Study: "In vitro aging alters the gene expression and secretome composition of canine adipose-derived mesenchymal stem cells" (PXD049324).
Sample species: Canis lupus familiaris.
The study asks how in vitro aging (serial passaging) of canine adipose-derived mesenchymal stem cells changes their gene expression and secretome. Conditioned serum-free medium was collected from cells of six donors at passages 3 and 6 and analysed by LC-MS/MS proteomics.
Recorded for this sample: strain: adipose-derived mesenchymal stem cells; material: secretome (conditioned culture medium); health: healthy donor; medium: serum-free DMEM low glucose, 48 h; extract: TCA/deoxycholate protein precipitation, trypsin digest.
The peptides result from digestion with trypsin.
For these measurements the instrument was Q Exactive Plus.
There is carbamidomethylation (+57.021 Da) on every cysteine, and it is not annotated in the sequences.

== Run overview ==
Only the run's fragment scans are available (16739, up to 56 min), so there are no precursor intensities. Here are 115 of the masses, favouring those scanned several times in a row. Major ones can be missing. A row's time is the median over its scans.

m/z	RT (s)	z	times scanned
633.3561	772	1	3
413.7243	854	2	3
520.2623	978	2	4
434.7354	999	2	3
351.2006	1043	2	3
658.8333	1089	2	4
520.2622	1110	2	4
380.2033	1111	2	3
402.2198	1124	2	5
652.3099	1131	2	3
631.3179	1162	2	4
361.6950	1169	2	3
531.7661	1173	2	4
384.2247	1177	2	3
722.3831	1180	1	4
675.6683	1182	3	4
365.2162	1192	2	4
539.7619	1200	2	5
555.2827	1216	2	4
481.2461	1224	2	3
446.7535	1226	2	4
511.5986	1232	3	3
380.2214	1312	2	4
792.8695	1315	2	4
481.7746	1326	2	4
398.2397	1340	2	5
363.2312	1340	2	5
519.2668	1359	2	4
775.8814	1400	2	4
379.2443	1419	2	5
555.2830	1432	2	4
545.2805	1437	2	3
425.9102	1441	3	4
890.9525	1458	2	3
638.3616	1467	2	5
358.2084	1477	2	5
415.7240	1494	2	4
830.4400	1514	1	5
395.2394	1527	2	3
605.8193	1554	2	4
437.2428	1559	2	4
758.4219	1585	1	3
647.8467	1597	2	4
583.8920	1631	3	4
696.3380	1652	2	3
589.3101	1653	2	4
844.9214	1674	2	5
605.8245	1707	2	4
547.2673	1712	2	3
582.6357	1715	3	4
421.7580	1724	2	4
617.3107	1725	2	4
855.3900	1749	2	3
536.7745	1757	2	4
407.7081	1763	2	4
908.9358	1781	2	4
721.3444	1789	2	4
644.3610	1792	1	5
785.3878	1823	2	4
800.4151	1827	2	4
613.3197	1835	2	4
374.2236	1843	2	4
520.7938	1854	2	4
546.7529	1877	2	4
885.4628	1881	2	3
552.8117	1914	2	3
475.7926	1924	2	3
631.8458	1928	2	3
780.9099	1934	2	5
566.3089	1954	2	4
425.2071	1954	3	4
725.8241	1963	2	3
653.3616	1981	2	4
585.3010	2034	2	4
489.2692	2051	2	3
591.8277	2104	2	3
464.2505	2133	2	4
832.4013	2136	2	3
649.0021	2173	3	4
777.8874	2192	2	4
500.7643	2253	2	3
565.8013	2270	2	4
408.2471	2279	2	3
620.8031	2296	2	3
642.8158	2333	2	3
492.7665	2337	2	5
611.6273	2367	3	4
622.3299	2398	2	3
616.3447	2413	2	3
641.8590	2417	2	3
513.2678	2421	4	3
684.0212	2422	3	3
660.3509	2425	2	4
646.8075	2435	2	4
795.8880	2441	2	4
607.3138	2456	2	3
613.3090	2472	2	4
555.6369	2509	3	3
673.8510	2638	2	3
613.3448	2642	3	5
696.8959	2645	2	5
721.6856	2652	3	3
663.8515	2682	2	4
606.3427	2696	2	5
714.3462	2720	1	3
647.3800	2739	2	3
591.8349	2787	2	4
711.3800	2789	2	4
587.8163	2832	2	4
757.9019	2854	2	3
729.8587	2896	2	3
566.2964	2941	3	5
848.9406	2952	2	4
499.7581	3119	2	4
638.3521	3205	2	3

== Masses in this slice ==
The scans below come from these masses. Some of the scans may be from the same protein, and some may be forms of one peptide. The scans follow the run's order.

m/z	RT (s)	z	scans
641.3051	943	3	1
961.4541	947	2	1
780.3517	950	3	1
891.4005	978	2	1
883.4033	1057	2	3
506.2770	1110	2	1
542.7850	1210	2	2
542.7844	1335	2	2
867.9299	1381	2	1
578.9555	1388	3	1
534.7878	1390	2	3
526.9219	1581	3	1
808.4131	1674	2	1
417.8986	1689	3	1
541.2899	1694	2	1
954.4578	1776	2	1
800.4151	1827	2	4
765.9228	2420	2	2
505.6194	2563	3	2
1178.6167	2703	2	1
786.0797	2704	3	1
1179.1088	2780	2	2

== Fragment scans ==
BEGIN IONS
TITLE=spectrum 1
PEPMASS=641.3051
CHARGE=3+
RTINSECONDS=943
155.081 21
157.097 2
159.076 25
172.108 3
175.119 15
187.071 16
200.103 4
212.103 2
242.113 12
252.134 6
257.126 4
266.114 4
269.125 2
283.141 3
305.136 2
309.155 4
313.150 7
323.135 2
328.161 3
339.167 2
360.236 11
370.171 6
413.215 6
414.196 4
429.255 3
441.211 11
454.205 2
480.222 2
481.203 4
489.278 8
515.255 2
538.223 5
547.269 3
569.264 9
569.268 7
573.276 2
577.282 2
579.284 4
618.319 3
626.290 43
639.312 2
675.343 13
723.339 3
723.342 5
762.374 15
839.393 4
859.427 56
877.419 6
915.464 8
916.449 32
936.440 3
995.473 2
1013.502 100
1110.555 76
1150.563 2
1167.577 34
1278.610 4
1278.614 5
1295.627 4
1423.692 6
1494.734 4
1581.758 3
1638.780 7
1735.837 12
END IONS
Fragment ions:
internal PG 155.081
a2 159.076
y3-NH3²⁺ 172.108
y1 175.119
b2 187.071
internal AQ 200.103
internal PGS 242.113
internal GPP 252.134
internal GAQ 257.126
b3-H2O 266.114
internal QGP 283.141
internal GPPG 309.155
internal PGSA 313.150
b4-H2O 323.135
internal AGAQ 328.161
internal PGPS 339.167
y3 360.236
internal PGSAG 370.171
internal PGSAGA 441.211
b6-H2O 481.203
y4 489.278
b7-H2O 538.223
y11-NH3²⁺ 547.269
y19³⁺ 579.284
y5 618.319
y13-H2O²⁺ 639.312
y6 675.343
y7 762.374
y8 859.427
y9 916.449
y10 1013.502
y11 1110.555
y12 1167.577
y13-NH3 1278.610
y13 1295.627
y15 1423.692
y16 1494.734
y17 1581.758
y18 1638.780
y19 1735.837
Candidates:
1) GEPGSAGAQGPPGPSGEEGKR (99%)
Source protein: Collagen alpha-2(I) chain (COL1A2, O46392)

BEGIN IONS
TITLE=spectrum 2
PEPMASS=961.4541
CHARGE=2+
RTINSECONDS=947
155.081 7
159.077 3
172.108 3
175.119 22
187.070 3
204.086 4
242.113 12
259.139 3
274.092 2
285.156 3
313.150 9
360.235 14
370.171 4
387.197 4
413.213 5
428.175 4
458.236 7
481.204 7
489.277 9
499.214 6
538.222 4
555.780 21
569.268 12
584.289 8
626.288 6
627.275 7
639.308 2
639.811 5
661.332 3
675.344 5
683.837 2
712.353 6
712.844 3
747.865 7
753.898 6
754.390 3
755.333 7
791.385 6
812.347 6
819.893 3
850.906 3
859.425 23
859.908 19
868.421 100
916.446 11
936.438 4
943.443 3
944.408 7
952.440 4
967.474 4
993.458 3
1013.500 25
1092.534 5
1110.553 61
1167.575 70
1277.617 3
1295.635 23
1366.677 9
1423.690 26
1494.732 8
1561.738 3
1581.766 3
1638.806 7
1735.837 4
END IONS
The same neutral mass as scan 1, in a different charge state and at about the same time. The peaks in common include that scan's y10, y11, y12, y13, y15, y16, y17 and y19.
Fragment ions:
internal PG 155.081
a2 159.077
y1 175.119
b2 187.070
internal PGS 242.113
internal PGSA 313.150
y3 360.235
internal PGSAG 370.171
b5 428.175
b6-H2O 481.204
y4 489.277
b6 499.214
b7-H2O 538.222
y11²⁺ 555.780
y12²⁺ 584.289
b8 627.275
y13-H2O²⁺ 639.308
y13-NH3²⁺ 639.811
y6 675.344
y14²⁺ 683.837
y15²⁺ 712.353
y16²⁺ 747.865
b9 755.333
y17²⁺ 791.385
b10 812.347
y18²⁺ 819.893
y8 859.425
y19-NH3²⁺ 859.908
y19²⁺ 868.421
y9 916.446
prec-H2O²⁺ 952.440
y10 1013.500
y11-H2O 1092.534
y11 1110.553
y12 1167.575
y13-H2O 1277.617
y13 1295.635
y14 1366.677
y15 1423.690
y16 1494.732
y17 1581.766
y19 1735.837
Candidates:
1) GEPGSAGAQGPPGPSGEEGKR (99%)
Source protein: Collagen alpha-2(I) chain (COL1A2, O46392)

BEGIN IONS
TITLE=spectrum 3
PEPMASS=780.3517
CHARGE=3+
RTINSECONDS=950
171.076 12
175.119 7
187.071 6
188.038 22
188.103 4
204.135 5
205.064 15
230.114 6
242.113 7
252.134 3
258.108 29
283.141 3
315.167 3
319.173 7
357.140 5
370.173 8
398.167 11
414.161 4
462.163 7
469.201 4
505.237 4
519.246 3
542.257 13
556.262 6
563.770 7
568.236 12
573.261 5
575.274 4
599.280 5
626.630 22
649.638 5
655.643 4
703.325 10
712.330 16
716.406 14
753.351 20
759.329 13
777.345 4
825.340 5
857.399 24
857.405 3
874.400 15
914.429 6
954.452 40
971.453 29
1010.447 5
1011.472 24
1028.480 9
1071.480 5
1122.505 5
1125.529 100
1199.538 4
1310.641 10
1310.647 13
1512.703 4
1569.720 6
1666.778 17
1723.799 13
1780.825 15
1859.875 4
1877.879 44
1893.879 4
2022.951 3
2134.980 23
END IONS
Fragment ions:
b2 187.071
y2 204.135
internal PGS 242.113
internal GPP 252.134
internal GAQ(deam) 258.108
y3-H2O 315.167
internal PGSAG 370.173
y5 519.246
b6 573.261
y7 703.325
b8 759.329
y9 857.399
y10 954.452
y11 1011.472
b12 1071.480
y12-H2O 1122.505
b14 1199.538
y24-H2O 2134.980
Candidates:
1) GESGNKGEPGSAGAQ(deam)GPPGPSGEEGK (80%)
2) GESGNKGEPGSAGAQGPPGPSGEEGK isolated at M+1 (5%)
The extra dalton could be deamidation or an isotope peak.
Source protein: Collagen alpha-2(I) chain (COL1A2, O46392)

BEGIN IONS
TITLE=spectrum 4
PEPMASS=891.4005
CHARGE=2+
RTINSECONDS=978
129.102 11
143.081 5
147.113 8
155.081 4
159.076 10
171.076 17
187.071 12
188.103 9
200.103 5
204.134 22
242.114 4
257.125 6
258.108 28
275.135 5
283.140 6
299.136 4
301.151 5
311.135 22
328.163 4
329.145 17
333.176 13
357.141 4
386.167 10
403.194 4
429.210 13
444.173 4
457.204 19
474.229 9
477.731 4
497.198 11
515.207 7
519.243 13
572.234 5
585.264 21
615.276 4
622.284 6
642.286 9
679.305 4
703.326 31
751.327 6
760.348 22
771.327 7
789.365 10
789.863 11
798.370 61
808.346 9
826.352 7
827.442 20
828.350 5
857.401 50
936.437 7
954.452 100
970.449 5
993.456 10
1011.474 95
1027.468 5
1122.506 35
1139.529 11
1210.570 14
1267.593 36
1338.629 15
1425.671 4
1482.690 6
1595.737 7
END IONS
Relative to scan 2, this peptide measures about 140.11 Da lighter. The peaks in common include scan 2's b2. Moved by the same mass, divided by the ion's charge: scan 2's y19 to 1595.737 (y18 here), y19²⁺ to 798.370 (y18²⁺ here).
Fragment ions:
y1-H2O 129.102
internal P(ox)G-CO 143.081
y1 147.113
internal GP 155.081
a2 159.076
internal P(ox)G 171.076
b2 187.071
internal AQ 200.103
y2 204.134
internal GPS 242.114
internal GAQ 257.125
internal P(ox)GS 258.108
internal QGP 283.140
internal GPSG 299.136
internal AGAQ 328.163
a4 329.145
y3 333.176
b4 357.141
internal P(ox)GSAG 386.167
b5 444.173
internal P(ox)GSAGA 457.204
y10²⁺ 477.731
b6-H2O 497.198
b6 515.207
y5 519.243
b7 572.234
y7 703.326
y8 760.348
b9 771.327
y18-H2O²⁺ 789.365
y18-NH3²⁺ 789.863
y18²⁺ 798.370
b10 828.350
y9 857.401
y10-H2O 936.437
y10 954.452
y11-H2O 993.456
y11 1011.474
y12-NH3 1122.506
y12 1139.529
y13 1210.570
y14 1267.593
y15 1338.629
y16 1425.671
y17 1482.690
y18 1595.737
Candidates:
1) GEP(ox)GSAGAQGPPGPSGEEGK (90%)
Source protein: Collagen alpha-2(I) chain (COL1A2, O46392)

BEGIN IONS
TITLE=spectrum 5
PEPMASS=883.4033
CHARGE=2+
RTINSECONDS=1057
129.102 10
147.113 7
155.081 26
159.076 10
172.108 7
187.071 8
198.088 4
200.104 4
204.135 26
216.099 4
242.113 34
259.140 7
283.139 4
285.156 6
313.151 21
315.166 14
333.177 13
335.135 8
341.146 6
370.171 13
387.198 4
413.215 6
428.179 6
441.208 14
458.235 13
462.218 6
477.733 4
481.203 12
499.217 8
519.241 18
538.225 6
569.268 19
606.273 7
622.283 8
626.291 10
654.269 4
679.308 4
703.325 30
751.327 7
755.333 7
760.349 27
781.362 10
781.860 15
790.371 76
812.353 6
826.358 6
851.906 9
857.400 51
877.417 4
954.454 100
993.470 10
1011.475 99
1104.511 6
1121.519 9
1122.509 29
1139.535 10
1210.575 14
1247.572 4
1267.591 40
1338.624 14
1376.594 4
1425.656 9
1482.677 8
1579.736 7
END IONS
Compared with scan 4, this peptide measures about 15.99 Da lighter. Recurring here: that scan's y10²⁺, y11, y12, y13, y14, y15, y16 and y17. Moved by the same mass: that scan's b4 to 341.146, b5 to 428.179, b6 to 499.217, b9 to 755.333, b10 to 812.353.
Fragment ions:
y1-H2O 129.102
y1 147.113
internal PG 155.081
a2 159.076
internal AQ-CO 172.108
b2 187.071
internal GSA-H2O 198.088
internal AQ 200.104
y2 204.135
internal GSA 216.099
internal PGS 242.113
internal QGP 283.139
a4 313.151
y3-H2O 315.166
y3 333.177
b4 341.146
internal PGSAG 370.171
b5 428.179
internal PGSAGA 441.208
y4 462.218
y10²⁺ 477.733
b6-H2O 481.203
b6 499.217
y5 519.241
b7-H2O 538.225
y6 606.273
y7 703.325
b9 755.333
y8 760.349
y18-H2O²⁺ 781.362
y18-NH3²⁺ 781.860
y18²⁺ 790.371
b10 812.353
y9 857.400
y10 954.454
y11-H2O 993.470
y11 1011.475
y12-H2O 1121.519
y12-NH3 1122.509
y12 1139.535
y13 1210.575
b15 1247.572
y14 1267.591
y15 1338.624
y16 1425.656
y17 1482.677
y18 1579.736
Candidates:
1) GEPGSAGAQGPPGPSGEEGK (99%)
Source protein: Collagen alpha-2(I) chain (COL1A2, O46392)

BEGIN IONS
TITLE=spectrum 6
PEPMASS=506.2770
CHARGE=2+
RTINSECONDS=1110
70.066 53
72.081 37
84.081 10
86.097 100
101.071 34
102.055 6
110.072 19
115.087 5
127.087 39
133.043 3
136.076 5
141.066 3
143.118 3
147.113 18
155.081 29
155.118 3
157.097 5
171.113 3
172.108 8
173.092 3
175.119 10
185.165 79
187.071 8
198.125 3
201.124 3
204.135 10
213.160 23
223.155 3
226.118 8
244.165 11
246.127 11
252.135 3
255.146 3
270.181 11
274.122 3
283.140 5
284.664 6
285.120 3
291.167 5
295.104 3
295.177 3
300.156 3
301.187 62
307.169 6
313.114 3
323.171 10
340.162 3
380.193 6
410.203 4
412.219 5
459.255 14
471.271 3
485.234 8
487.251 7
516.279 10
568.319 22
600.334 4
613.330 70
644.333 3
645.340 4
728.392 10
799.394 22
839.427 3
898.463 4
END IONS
Fragment ions:
imm P 70.066
imm V 72.081
imm K-NH3 84.081
imm L/I 86.097
imm E 102.055
internal PG-CO 127.087
y1 147.113
internal PG 155.081
internal VG 157.097
a2 185.165
internal GE 187.071
b2 213.160
internal GPA 226.118
internal PGP 252.135
b3 270.181
internal GPAG 283.140
y3 291.167
y7²⁺ 307.169
internal PGPA 323.171
internal PGPAG 380.193
y5 459.255
y6 516.279
y7 613.330
y9 799.394
y10 898.463
Candidates:
1) IVGEPGPAGSK (50%)
2) LVGEPGPAGSK (50%)
These differ only by I and L, which have the same mass.
Source protein: Collagen alpha-2(I) chain (COL1A2, O46392)

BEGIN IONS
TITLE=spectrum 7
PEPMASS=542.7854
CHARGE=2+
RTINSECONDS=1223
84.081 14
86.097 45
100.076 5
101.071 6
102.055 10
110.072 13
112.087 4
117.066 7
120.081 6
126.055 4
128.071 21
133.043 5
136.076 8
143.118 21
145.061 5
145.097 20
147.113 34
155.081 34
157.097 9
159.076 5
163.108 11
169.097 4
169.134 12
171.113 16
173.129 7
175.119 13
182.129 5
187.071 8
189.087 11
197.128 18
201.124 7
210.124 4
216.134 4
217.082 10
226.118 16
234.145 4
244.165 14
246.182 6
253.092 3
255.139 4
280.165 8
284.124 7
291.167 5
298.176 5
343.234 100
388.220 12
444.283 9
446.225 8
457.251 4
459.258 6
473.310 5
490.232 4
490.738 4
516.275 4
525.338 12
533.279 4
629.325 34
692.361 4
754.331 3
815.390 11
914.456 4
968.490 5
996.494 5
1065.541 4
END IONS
Fragment ions:
imm K-NH3 84.081
imm L/I 86.097
imm E 102.055
a2 143.118
y1 147.113
b2 171.113
y2-H2O 216.134
internal GPA 226.118
y2 234.145
y3 291.167
y5 459.258
y6 516.275
y7 629.325
y9 815.390
y10 914.456
Candidates:
1) GIVGEP(ox)GPAGSK (45%)
2) GLVGEP(ox)GPAGSK (45%)
These differ only by I and L, which have the same mass.
Source protein: Collagen alpha-2(I) chain (COL1A2, O46392)

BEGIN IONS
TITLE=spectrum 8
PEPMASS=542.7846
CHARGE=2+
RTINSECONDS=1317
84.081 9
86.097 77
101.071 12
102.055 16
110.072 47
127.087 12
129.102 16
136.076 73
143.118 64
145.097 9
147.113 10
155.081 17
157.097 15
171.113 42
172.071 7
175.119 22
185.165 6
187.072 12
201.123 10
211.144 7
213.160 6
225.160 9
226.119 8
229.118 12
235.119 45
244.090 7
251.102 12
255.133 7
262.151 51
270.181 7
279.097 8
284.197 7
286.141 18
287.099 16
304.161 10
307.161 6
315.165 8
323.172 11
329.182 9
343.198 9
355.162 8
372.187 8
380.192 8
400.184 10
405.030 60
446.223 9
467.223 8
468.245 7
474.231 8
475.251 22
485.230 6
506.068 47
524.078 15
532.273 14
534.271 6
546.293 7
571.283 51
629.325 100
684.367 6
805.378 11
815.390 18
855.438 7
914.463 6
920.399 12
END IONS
Fragment ions:
imm K-NH3 84.081
imm L/I 86.097
imm E 102.055
y1-H2O 129.102
a2 143.118
y1 147.113
b2 171.113
b3 270.181
internal VGE 286.141
y7²⁺ 315.165
y5 475.251
y6 532.273
prec-NH3²⁺ 534.271
y7 629.325
y9 815.390
y10 914.463
Candidates:
1) GIVGEPGP(ox)AGSK (30%)
2) GLVGEPGP(ox)AGSK (30%)
These differ only by I and L, which have the same mass.
Source protein: Collagen alpha-2(I) chain (COL1A2, O46392), if the peptide is right

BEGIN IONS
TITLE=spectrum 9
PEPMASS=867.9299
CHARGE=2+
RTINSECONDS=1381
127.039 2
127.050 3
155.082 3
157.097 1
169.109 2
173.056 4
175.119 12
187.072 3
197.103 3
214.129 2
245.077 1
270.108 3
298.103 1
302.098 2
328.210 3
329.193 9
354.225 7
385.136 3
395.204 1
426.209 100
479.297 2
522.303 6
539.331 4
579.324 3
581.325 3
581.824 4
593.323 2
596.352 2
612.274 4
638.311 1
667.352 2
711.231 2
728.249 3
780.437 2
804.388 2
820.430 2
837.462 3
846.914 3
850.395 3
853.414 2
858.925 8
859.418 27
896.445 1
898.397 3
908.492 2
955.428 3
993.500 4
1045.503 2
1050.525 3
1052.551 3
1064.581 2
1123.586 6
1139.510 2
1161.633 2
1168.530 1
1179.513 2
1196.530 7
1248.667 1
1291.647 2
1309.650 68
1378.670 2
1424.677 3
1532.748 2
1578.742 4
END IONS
Fragment ions:
internal GP 155.082
internal N(deam)G 173.056
y1 175.119
internal GE 187.072
b2-NH3 197.103
b2 214.129
internal GPN(deam) 270.108
internal N(deam)GE 302.098
b4 426.209
y5-NH3 522.303
y5 539.331
y6-NH3 579.324
y6 596.352
b6 612.274
y8 780.437
y9-NH3 820.430
y9 837.462
prec-H2O²⁺ 858.925
prec-NH3²⁺ 859.418
b10 898.397
y10 908.492
b11 955.428
y12 1052.551
y13 1123.586
b13 1139.510
a14 1168.530
b14-NH3 1179.513
b14 1196.530
y15-H2O 1291.647
y15 1309.650
y16 1424.677
y18 1578.742
Candidates:
1) RGPN(deam)GEAGSAGPSGPPGLR (99%)
Source protein: Collagen alpha-2(I) chain (COL1A2, O46392)

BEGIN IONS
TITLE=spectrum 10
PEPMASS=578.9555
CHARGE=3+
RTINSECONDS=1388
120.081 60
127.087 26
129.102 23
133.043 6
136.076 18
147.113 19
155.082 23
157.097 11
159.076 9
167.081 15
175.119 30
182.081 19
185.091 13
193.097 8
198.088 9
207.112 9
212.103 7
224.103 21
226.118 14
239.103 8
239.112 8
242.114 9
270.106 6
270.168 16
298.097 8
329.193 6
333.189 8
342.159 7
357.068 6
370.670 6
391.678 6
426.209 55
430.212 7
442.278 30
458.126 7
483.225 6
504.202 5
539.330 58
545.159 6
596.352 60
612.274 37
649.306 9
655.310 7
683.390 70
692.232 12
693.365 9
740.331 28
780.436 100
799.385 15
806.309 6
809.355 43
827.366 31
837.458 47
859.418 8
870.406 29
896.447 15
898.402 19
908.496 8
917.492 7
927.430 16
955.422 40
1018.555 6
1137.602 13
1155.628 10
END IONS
The same neutral mass as scan 9, at another charge and at about the same time. Shared peaks include scan 9's b10, b11, y1, y5, y6, y8, y9 and y10.
Fragment ions:
internal GP-CO 127.087
internal GP 155.082
internal PS-CO 157.097
internal SA 159.076
internal PS-H2O 167.081
y1 175.119
internal PS 185.091
internal GPS-H2O 224.103
internal AGP 226.118
internal GPS 242.114
internal GPN(deam) 270.106
y5²⁺ 270.168
y7-H2O²⁺ 333.189
b7²⁺ 342.159
b8²⁺ 370.670
b4 426.209
y4 442.278
y5 539.330
y6 596.352
b6 612.274
y7 683.390
b8 740.331
y8 780.436
b9-H2O 809.355
b9 827.366
y9 837.458
a10 870.406
b10 898.402
y10 908.496
a11 927.430
b11 955.422
Candidates:
1) RGPN(deam)GEAGSAGPSGPPGLR (95%)
Source protein: Collagen alpha-2(I) chain (COL1A2, O46392)

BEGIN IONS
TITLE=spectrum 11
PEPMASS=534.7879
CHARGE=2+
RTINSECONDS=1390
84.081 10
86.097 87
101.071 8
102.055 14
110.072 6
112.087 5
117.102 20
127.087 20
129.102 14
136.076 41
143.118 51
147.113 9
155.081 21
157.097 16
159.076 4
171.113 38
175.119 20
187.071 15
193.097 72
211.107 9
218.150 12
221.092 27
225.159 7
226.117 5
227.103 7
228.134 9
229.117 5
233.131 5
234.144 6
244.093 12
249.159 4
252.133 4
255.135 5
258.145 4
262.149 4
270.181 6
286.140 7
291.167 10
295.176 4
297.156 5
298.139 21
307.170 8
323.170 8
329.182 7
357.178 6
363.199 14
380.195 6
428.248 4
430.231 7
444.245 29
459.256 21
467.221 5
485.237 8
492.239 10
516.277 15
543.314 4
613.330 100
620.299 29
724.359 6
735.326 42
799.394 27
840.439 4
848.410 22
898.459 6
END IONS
Fragment ions:
imm K-NH3 84.081
imm L/I 86.097
imm E 102.055
y1-H2O 129.102
a2 143.118
y1 147.113
b2 171.113
internal GPA 226.117
y2 234.144
internal PGP 252.133
b3 270.181
internal VGE 286.140
y3 291.167
y7²⁺ 307.170
internal PGPA 323.170
internal PGPAG 380.195
y5 459.256
internal PGPAGS 467.221
y6 516.277
y7 613.330
y8-H2O 724.359
y9 799.394
y10 898.459
Candidates:
1) GIVGEPGPAGSK (50%)
2) GLVGEPGPAGSK (50%)
These differ only by I and L, which have the same mass.
Source protein: Collagen alpha-2(I) chain (COL1A2, O46392)
Further peaks fit a co-eluting peptide: GYLDQETSR, 2+, precursor 534.75. Ions: y1 175.119, b2 221.092, y2 262.149, y3 363.199, y4 492.239, y5 620.299, y6 735.326, y7 848.410

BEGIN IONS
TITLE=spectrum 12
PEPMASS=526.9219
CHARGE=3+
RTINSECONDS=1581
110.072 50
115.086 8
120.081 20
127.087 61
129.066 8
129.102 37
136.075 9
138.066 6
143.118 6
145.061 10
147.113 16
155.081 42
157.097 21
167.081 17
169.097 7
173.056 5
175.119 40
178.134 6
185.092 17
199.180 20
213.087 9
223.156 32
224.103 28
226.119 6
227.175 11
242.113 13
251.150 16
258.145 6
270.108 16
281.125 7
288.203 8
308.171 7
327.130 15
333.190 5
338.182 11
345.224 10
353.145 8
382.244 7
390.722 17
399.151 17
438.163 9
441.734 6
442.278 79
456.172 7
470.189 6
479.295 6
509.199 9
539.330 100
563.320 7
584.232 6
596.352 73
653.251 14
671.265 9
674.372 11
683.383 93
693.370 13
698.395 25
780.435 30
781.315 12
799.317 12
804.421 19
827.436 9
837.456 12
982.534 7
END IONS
Relative to scan 10, the neutral mass is about 156.10 Da lighter. The peaks in common include scan 10's y1, y4, y5, y6, y7, y8 and y9. Moved by the same mass: that scan's b4 to 270.108 (b3 here), b6 to 456.172 (b5 here), b8 to 584.232 (b7 here), b9 to 671.265 (b8 here), b11 to 799.317 (b10 here).
Fragment ions:
a2 127.087
internal AG 129.066
internal GS 145.061
b2 155.081
internal PS-CO 157.097
internal PS-H2O 167.081
internal N(deam)G 173.056
y1 175.119
internal PS 185.092
internal PN(deam) 213.087
internal AGP 226.119
a3 242.113
b3 270.108
y2 288.203
b4 327.130
y7-H2O²⁺ 333.190
y3 345.224
y8²⁺ 390.722
internal PN(deam)GE 399.151
b5-H2O 438.163
y4 442.278
b5 456.172
internal PN(deam)GEA 470.189
b6-H2O 509.199
y5 539.330
b7 584.232
y6 596.352
b8-H2O 653.251
b8 671.265
y7 683.383
y8 780.435
b10-H2O 781.315
b10 799.317
y9 837.456
Candidates:
1) GPN(deam)GEAGSAGPSGPPGLR (98%)
Source protein: Collagen alpha-2(I) chain (COL1A2, O46392)

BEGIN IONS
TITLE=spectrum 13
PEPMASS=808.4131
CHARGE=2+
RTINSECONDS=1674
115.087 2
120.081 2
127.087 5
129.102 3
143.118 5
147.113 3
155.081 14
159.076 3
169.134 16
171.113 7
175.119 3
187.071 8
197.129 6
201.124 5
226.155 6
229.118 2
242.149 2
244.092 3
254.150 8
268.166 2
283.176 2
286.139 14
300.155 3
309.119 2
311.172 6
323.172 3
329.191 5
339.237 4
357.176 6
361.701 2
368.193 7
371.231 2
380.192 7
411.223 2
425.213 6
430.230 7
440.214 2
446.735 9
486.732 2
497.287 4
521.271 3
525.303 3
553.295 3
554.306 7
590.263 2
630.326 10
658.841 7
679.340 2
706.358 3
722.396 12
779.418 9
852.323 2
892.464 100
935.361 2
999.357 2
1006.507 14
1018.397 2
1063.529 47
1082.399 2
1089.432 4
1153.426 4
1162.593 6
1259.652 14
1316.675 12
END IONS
Fragment ions:
internal GP-CO 127.087
internal IG-CO 143.118
internal GP 155.081
a2 159.076
internal PV-CO 169.134
internal IG 171.113
y1 175.119
b2 187.071
internal PV 197.129
internal GPV 254.150
internal IGP 268.166
b3 300.155
internal GPVG 311.172
internal PAGP 323.172
y3 329.191
b4 357.176
internal PVGN 368.193
y10²⁺ 446.735
y5 497.287
a6 525.303
b6 553.295
y6 554.306
y14²⁺ 630.326
y15²⁺ 658.841
b8-H2O 706.358
y8 722.396
y9 779.418
y10 892.464
y11 1006.507
y12 1063.529
y13 1162.593
y14 1259.652
y15 1316.675
Candidates:
1) GEIGPVGNP(ox)GPAGPAGPR (90%)
Source protein: Collagen alpha-2(I) chain (COL1A2, O46392)

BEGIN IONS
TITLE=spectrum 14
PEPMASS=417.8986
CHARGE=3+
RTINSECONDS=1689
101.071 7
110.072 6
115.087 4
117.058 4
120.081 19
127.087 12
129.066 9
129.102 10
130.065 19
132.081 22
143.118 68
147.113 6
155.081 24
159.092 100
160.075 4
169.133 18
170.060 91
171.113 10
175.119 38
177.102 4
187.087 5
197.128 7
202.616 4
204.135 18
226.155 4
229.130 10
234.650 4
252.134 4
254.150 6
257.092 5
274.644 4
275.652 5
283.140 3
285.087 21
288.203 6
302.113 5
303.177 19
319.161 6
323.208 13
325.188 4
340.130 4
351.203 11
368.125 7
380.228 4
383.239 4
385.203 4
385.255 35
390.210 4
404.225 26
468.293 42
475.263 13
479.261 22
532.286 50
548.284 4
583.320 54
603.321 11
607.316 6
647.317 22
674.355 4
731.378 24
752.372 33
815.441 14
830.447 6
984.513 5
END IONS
Fragment ions:
a2 143.118
b2 171.113
y1 175.119
y4²⁺ 202.616
y2-NH3 229.130
internal PGP 252.134
internal GPV 254.150
y3 303.177
b4 325.188
internal PGPV 351.203
y4 404.225
y5 475.263
internal PGPVGA 479.261
y6 532.286
y7 603.321
y8 674.355
y9 731.378
y10 830.447
y12 984.513
Candidates:
1) GIPGPVGAAGATGAR (99%)
Source protein: Collagen alpha-2(I) chain (COL1A2, O46392)

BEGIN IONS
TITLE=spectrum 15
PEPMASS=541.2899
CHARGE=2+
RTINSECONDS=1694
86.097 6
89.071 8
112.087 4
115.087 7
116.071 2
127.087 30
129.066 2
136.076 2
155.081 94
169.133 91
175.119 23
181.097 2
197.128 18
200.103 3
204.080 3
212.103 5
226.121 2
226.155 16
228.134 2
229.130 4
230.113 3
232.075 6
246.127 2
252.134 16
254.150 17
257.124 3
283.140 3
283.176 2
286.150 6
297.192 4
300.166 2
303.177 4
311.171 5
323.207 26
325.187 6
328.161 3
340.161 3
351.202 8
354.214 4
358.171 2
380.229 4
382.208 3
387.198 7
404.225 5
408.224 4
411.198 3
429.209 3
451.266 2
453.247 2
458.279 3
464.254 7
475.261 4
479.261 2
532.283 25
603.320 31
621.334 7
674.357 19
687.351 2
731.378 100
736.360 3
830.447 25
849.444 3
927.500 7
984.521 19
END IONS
Against scan 14, the neutral mass is about 170.11 Da lighter. The peaks in common include that scan's y4, y5, y6, y7, y8, y9, y10 and y12. Moved by the same mass: scan 14's b4 to 155.081 (b2 here).
Fragment ions:
imm R-NH3 112.087
a2 127.087
internal GA 129.066
b2 155.081
internal PV-CO 169.133
y1 175.119
internal PV 197.128
internal GAA 200.103
internal GAT-H2O 212.103
internal VGA 228.134
y2-NH3 229.130
internal GAT 230.113
b3 252.134
internal GPV 254.150
internal GAAG 257.124
y3-NH3 286.150
y3 303.177
internal GPVG 311.171
a4 323.207
internal PVGA 325.187
b4 351.202
a5 380.229
y4-NH3 387.198
y4 404.225
b5 408.224
a6 451.266
internal PVGAAG 453.247
y11²⁺ 464.254
y5 475.261
b6 479.261
y6 532.283
y7 603.320
y8 674.357
y9 731.378
y10 830.447
y11 927.500
y12 984.521
Candidates:
1) PGPVGAAGATGAR (99%)
Source protein: Collagen alpha-2(I) chain (COL1A2, O46392)

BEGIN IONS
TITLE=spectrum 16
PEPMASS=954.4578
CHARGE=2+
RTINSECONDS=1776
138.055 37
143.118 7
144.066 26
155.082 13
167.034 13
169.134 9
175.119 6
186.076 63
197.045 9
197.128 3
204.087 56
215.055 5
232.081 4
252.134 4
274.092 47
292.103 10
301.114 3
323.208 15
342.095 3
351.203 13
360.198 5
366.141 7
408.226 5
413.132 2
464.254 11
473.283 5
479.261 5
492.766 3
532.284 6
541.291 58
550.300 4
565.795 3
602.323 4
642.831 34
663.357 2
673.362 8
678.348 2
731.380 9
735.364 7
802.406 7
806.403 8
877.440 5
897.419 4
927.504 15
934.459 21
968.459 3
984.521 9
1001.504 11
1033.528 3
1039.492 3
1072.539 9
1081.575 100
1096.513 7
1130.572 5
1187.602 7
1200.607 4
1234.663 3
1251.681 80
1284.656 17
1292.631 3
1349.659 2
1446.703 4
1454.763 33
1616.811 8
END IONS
Fragment ions:
HexNAc fragment oxonium 138.055
a2 143.118
HexNAc fragment oxonium 144.066
internal PG 155.082
internal PV-CO 169.134
y1 175.119
HexNAc-H2O oxonium 186.076
internal PV 197.128
HexNAc oxonium 204.087
internal PGP 252.134
NeuAc-H2O oxonium 274.092
NeuAc oxonium 292.103
internal PGPV 351.203
HexHexNAc oxonium 366.141
internal PGPVG 408.226
y11²⁺ 464.254
internal PGPVGA 479.261
y12²⁺ 492.766
y6 532.284
y13²⁺ 541.291
y9 731.380
y11 927.504
y12 984.521
y13 1081.575
Y0 1251.681
Y1 1454.763
Candidates:
1) GIPGPVGAAGAT(O-HexNAc1Hex1NeuAc1)GAR (90%)
Source protein: Collagen alpha-2(I) chain (COL1A2, O46392)

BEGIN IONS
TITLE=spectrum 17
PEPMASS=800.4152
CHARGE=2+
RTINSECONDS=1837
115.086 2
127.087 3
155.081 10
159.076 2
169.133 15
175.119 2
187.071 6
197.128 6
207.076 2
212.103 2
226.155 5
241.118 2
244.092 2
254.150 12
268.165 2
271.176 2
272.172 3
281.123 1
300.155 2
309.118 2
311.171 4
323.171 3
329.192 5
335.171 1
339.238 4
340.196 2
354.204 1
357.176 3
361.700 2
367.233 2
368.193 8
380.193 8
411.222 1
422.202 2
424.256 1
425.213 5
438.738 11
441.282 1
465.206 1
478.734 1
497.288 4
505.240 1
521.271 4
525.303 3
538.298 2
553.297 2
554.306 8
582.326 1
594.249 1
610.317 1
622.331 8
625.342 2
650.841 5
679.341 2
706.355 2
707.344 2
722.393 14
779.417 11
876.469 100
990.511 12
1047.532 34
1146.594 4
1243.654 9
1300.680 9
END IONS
Against scan 13, the neutral mass is about 16.00 Da lighter. Recurring here: scan 13's b4, b6, y1, y3, y5, y6, y8 and y9. Shifted by that mass, divided by the ion's charge: that scan's y10 to 876.469, y10²⁺ to 438.738, y11 to 990.511, y12 to 1047.532, y13 to 1146.594.
Fragment ions:
internal GP-CO 127.087
internal GP 155.081
a2 159.076
internal PV-CO 169.133
y1 175.119
b2 187.071
internal PV 197.128
internal NP 212.103
internal GPV 254.150
internal IGP 268.165
y2 272.172
b3 300.155
internal GPVG 311.171
internal PGPA 323.171
y3 329.192
b4 357.176
internal IGPV 367.233
internal PVGN 368.193
internal PGPAG 380.193
y10²⁺ 438.738
y5 497.288
a6 525.303
b6 553.297
y6 554.306
a7 582.326
b7 610.317
y14²⁺ 622.331
y7 625.342
y15²⁺ 650.841
b8-H2O 706.355
y8 722.393
y9 779.417
y10 876.469
y11 990.511
y12 1047.532
y13 1146.594
y14 1243.654
y15 1300.680
Candidates:
1) GEIGPVGNPGPAGPAGPR (99%)
Source protein: Collagen alpha-2(I) chain (COL1A2, O46392)

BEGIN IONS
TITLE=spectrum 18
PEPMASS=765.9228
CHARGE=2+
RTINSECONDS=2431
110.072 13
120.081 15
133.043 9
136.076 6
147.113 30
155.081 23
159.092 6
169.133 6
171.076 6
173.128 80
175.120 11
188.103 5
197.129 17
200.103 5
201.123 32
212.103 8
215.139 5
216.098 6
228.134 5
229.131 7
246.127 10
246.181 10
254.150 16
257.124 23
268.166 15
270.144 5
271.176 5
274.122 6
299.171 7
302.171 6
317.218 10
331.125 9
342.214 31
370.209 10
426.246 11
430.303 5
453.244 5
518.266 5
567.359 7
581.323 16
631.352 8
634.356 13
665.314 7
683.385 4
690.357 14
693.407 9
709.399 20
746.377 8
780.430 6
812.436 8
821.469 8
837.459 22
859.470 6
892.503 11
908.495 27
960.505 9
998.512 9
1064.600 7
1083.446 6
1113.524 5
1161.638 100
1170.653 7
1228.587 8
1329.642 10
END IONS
Fragment ions:
y1 175.120
b3 200.103
internal GVA 228.134
a4 229.131
internal PGV 254.150
b4 257.124
internal GLP 268.166
internal VAGA 299.171
a5 342.214
b5 370.209
y4 426.246
internal PGVAGA 453.244
y13²⁺ 581.323
y7 709.399
y8 780.430
y9 837.459
y10 908.495
y13 1161.638
Candidates:
1) GAAGLPGVAGAP(ox)GLPGPR (70%)
Source protein: Collagen alpha-2(I) chain (COL1A2, O46392), if the peptide is right

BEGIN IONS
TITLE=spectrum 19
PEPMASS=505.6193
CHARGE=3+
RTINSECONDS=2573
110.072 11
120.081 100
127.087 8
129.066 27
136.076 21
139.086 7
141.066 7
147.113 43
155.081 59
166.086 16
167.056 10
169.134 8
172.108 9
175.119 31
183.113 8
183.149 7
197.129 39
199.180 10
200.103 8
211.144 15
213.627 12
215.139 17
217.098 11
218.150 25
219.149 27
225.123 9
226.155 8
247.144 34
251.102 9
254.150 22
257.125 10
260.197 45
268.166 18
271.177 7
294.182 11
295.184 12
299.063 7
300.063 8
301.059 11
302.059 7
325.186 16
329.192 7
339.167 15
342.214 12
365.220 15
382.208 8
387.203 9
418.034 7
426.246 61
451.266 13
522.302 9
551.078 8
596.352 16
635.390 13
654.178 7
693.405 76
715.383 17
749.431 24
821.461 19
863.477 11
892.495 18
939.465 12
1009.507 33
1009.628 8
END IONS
Fragment ions:
b2 129.066
a3 172.108
y1 175.119
b3 200.103
y4²⁺ 213.627
internal PGV 254.150
b4 257.125
internal GLP 268.166
internal GLPG 325.186
y3 329.192
internal PGLP 365.220
internal PGVAG 382.208
y4 426.246
y5-NH3 522.302
y6 596.352
y7 693.405
y9 821.461
y10 892.495
Candidates:
1) GAAGLPGVAGAPGLPGPR (99%)
Source protein: Collagen alpha-2(I) chain (COL1A2, O46392)

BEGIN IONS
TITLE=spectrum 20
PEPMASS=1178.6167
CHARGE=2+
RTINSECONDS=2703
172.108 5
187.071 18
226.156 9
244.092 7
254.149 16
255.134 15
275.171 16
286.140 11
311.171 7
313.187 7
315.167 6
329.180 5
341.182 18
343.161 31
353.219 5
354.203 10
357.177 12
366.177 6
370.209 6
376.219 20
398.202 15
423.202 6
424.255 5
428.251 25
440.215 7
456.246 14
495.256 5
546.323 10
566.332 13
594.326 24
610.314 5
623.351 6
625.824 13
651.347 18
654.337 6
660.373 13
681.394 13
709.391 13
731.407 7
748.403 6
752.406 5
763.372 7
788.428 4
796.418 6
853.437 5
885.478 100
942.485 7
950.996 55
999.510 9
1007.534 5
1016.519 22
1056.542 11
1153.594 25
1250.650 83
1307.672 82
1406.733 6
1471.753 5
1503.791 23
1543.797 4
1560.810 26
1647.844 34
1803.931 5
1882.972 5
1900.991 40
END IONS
Fragment ions:
b2 187.071
internal PGV 254.149
y3 275.171
b3 286.140
internal GPVG 311.171
a4 315.167
internal GLTG 329.180
internal PGVS 341.182
b4 343.161
internal PPGN 366.177
y4 376.219
internal PGVSG 398.202
a5 428.251
b5 456.246
internal PGVSGP 495.256
y6 546.323
b7 610.314
y14²⁺ 625.824
y15²⁺ 654.337
y7 660.373
a8 681.394
b8 709.391
y8 731.407
y17²⁺ 752.406
y9 788.428
b9 796.418
b10 853.437
y10 885.478
y22-NH3²⁺ 942.485
y22²⁺ 950.996
y11 999.510
y23²⁺ 1007.534
y12 1056.542
y13 1153.594
y14 1250.650
y15 1307.672
y16 1406.733
b17 1471.753
y17 1503.791
y18-NH3 1543.797
y18 1560.810
y19 1647.844
y21 1803.931
y22-H2O 1882.972
y22 1900.991
Candidates:
1) GEVGLPGVSGPVGPPGNPGANGLTGAK (99%)
Source protein: Collagen alpha-2(I) chain (COL1A2, O46392)

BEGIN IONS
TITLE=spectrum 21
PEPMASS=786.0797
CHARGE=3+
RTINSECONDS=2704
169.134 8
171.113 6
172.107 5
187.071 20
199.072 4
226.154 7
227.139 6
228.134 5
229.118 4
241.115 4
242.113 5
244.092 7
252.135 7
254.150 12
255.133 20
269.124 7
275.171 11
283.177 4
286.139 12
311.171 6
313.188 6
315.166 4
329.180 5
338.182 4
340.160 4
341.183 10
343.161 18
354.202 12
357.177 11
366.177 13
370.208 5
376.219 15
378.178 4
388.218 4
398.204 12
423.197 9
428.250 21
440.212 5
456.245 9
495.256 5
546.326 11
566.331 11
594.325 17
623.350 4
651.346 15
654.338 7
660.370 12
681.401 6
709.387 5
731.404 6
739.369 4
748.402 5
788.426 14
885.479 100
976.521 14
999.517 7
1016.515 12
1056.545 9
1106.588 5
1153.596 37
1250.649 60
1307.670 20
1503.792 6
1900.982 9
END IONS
Same neutral mass as scan 20, at another charge and at about the same time. The peaks in common include that scan's y11, y12, y13, y14, y15, y15²⁺, y17 and y22.
Fragment ions:
internal GL 171.113
b2 187.071
internal EV 229.118
internal SGP 242.113
internal GPP 252.135
internal PGV 254.150
internal PGN 269.124
y3 275.171
b3 286.139
internal GPVG 311.171
a4 315.166
internal GLTG 329.180
internal NPGA 340.160
internal PGVS 341.183
b4 343.161
internal PPGN 366.177
y4 376.219
internal PGVSG 398.204
internal PGNPG 423.197
a5 428.250
b5 456.245
internal PGVSGP 495.256
y6 546.326
y15²⁺ 654.338
y7 660.370
b8 709.387
y8 731.404
y9 788.426
y10 885.479
y11 999.517
y12 1056.545
b13 1106.588
y13 1153.596
y14 1250.649
y15 1307.670
y17 1503.792
y22 1900.982
Candidates:
1) GEVGLPGVSGPVGPPGNPGANGLTGAK (99%)
Source protein: Collagen alpha-2(I) chain (COL1A2, O46392)

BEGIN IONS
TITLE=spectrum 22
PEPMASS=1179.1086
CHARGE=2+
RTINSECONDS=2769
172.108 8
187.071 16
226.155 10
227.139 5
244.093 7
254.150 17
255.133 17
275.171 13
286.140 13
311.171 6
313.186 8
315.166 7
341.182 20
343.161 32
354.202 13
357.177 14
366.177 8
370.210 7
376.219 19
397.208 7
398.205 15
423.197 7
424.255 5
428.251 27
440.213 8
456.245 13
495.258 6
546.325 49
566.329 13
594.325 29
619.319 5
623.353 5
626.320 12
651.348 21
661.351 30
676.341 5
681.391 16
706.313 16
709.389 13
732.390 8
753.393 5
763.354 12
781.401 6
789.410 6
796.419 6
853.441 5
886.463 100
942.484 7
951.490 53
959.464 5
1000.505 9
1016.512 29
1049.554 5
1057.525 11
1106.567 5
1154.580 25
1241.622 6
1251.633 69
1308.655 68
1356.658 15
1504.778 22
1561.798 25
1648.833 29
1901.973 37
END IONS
Compared with scan 20, this peptide measures about 0.98 Da heavier. Shared peaks include scan 20's b4, b5, b8, b9, b10, y3, y4 and y6. Moved by the same mass: that scan's y7 to 661.351, y8 to 732.390, y9 to 789.410, y10 to 886.463, y11 to 1000.505.
Fragment ions:
b2 187.071
internal GAN(deam) 244.093
internal PGV 254.150
y3 275.171
b3 286.140
internal GPVG 311.171
a4 315.166
internal PGVS 341.182
b4 343.161
internal AN(deam)GL 357.177
internal PPGN 366.177
y4 376.219
internal PGVSG 398.205
internal PGNPG 423.197
a5 428.251
b5 456.245
internal PGVSGP 495.258
y6 546.325
y14²⁺ 626.320
y7 661.351
a8 681.391
b8 709.389
y8 732.390
y18²⁺ 781.401
y9 789.410
b9 796.419
b10 853.441
y10 886.463
y22-H2O²⁺ 942.484
y22²⁺ 951.490
y11 1000.505
b12 1049.554
y12 1057.525
y13 1154.580
y14 1251.633
y15 1308.655
y17 1504.778
y18 1561.798
y19 1648.833
y22 1901.973
Candidates:
1) GEVGLPGVSGPVGPPGNPGAN(deam)GLTGAK (99%)
Source protein: Collagen alpha-2(I) chain (COL1A2, O46392)

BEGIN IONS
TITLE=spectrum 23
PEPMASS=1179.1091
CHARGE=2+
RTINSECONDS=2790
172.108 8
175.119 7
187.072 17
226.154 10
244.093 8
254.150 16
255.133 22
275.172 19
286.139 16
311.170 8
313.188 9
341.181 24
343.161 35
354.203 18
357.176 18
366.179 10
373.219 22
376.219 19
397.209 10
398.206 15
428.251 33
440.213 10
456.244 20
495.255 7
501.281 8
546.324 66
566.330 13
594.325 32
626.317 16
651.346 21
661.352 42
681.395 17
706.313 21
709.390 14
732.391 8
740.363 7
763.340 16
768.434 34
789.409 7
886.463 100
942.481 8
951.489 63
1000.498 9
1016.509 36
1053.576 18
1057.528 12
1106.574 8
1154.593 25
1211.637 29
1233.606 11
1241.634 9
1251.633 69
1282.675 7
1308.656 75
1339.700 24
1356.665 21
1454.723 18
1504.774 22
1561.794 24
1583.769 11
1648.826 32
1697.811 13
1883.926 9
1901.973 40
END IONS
Same precursor as scan 22 and at about the same time. Shared peaks include scan 22's y14, y14²⁺, y15, y17, y18, y19, y22 and y22²⁺.
Fragment ions:
b2 187.072
internal GAN(deam) 244.093
internal PGV 254.150
y3 275.172
b3 286.139
internal GPVG 311.170
internal PGVS 341.181
b4 343.161
internal AN(deam)GL 357.176
internal PPGN 366.179
y4 376.219
internal PGVSG 398.206
a5 428.251
b5 456.244
internal PGVSGP 495.255
y6 546.324
y14²⁺ 626.317
y7 661.352
a8 681.395
b8 709.390
y8 732.391
y9 789.409
y10 886.463
y22-H2O²⁺ 942.481
y22²⁺ 951.489
y11 1000.498
y12 1057.528
b13 1106.574
y14 1251.633
b15-H2O 1282.675
y15 1308.656
b16-H2O 1339.700
b17-NH3 1454.723
y17 1504.774
y18 1561.794
y19 1648.826
y22 1901.973
Candidates:
1) GEVGLPGVSGPVGPPGNPGAN(deam)GLTGAK (99%)
Source protein: Collagen alpha-2(I) chain (COL1A2, O46392)

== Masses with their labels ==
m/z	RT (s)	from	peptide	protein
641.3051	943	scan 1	GEPGSAGAQGPPGPSGEEGKR	COL1A2
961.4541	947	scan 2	GEPGSAGAQGPPGPSGEEGKR	COL1A2
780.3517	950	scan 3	GESGNKGEPGSAGAQ(deam)GPPGPSGEEGK (uncertain)	COL1A2
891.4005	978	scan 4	GEP(ox)GSAGAQGPPGPSGEEGK	COL1A2
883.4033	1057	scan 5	GEPGSAGAQGPPGPSGEEGK	COL1A2
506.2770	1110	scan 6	IVGEPGPAGSK (I or L uncertain)	COL1A2
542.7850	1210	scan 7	GIVGEP(ox)GPAGSK (I or L uncertain)	COL1A2
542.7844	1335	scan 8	GIVGEPGP(ox)AGSK (only a guess)	COL1A2, if the peptide is right
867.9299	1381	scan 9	RGPN(deam)GEAGSAGPSGPPGLR	COL1A2
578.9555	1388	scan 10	RGPN(deam)GEAGSAGPSGPPGLR	COL1A2
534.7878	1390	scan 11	GIVGEPGPAGSK (I or L uncertain)	COL1A2
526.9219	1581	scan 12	GPN(deam)GEAGSAGPSGPPGLR	COL1A2
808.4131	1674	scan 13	GEIGPVGNP(ox)GPAGPAGPR	COL1A2
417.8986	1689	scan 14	GIPGPVGAAGATGAR	COL1A2
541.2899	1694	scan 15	PGPVGAAGATGAR	COL1A2
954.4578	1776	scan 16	GIPGPVGAAGAT(O-HexNAc1Hex1NeuAc1)GAR	COL1A2
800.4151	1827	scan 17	GEIGPVGNPGPAGPAGPR	COL1A2
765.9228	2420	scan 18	GAAGLPGVAGAP(ox)GLPGPR (uncertain)	COL1A2, if the peptide is right
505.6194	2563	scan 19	GAAGLPGVAGAPGLPGPR	COL1A2
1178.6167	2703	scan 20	GEVGLPGVSGPVGPPGNPGANGLTGAK	COL1A2
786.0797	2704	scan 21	GEVGLPGVSGPVGPPGNPGANGLTGAK	COL1A2
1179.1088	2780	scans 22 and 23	GEVGLPGVSGPVGPPGNPGAN(deam)GLTGAK	COL1A2

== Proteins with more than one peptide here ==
- Scans 1, 2, 3, 4, 5, 6, 7, 9, 10, 11, 12, 13, 14, 15, 16, 17, 19, 20, 21, 22 and 23: 12 peptides of Collagen alpha-2(I) chain (COL1A2, O46392). These scans cover residues 265-399 of its 1366 residues. Scans 8 and 18 may belong here too.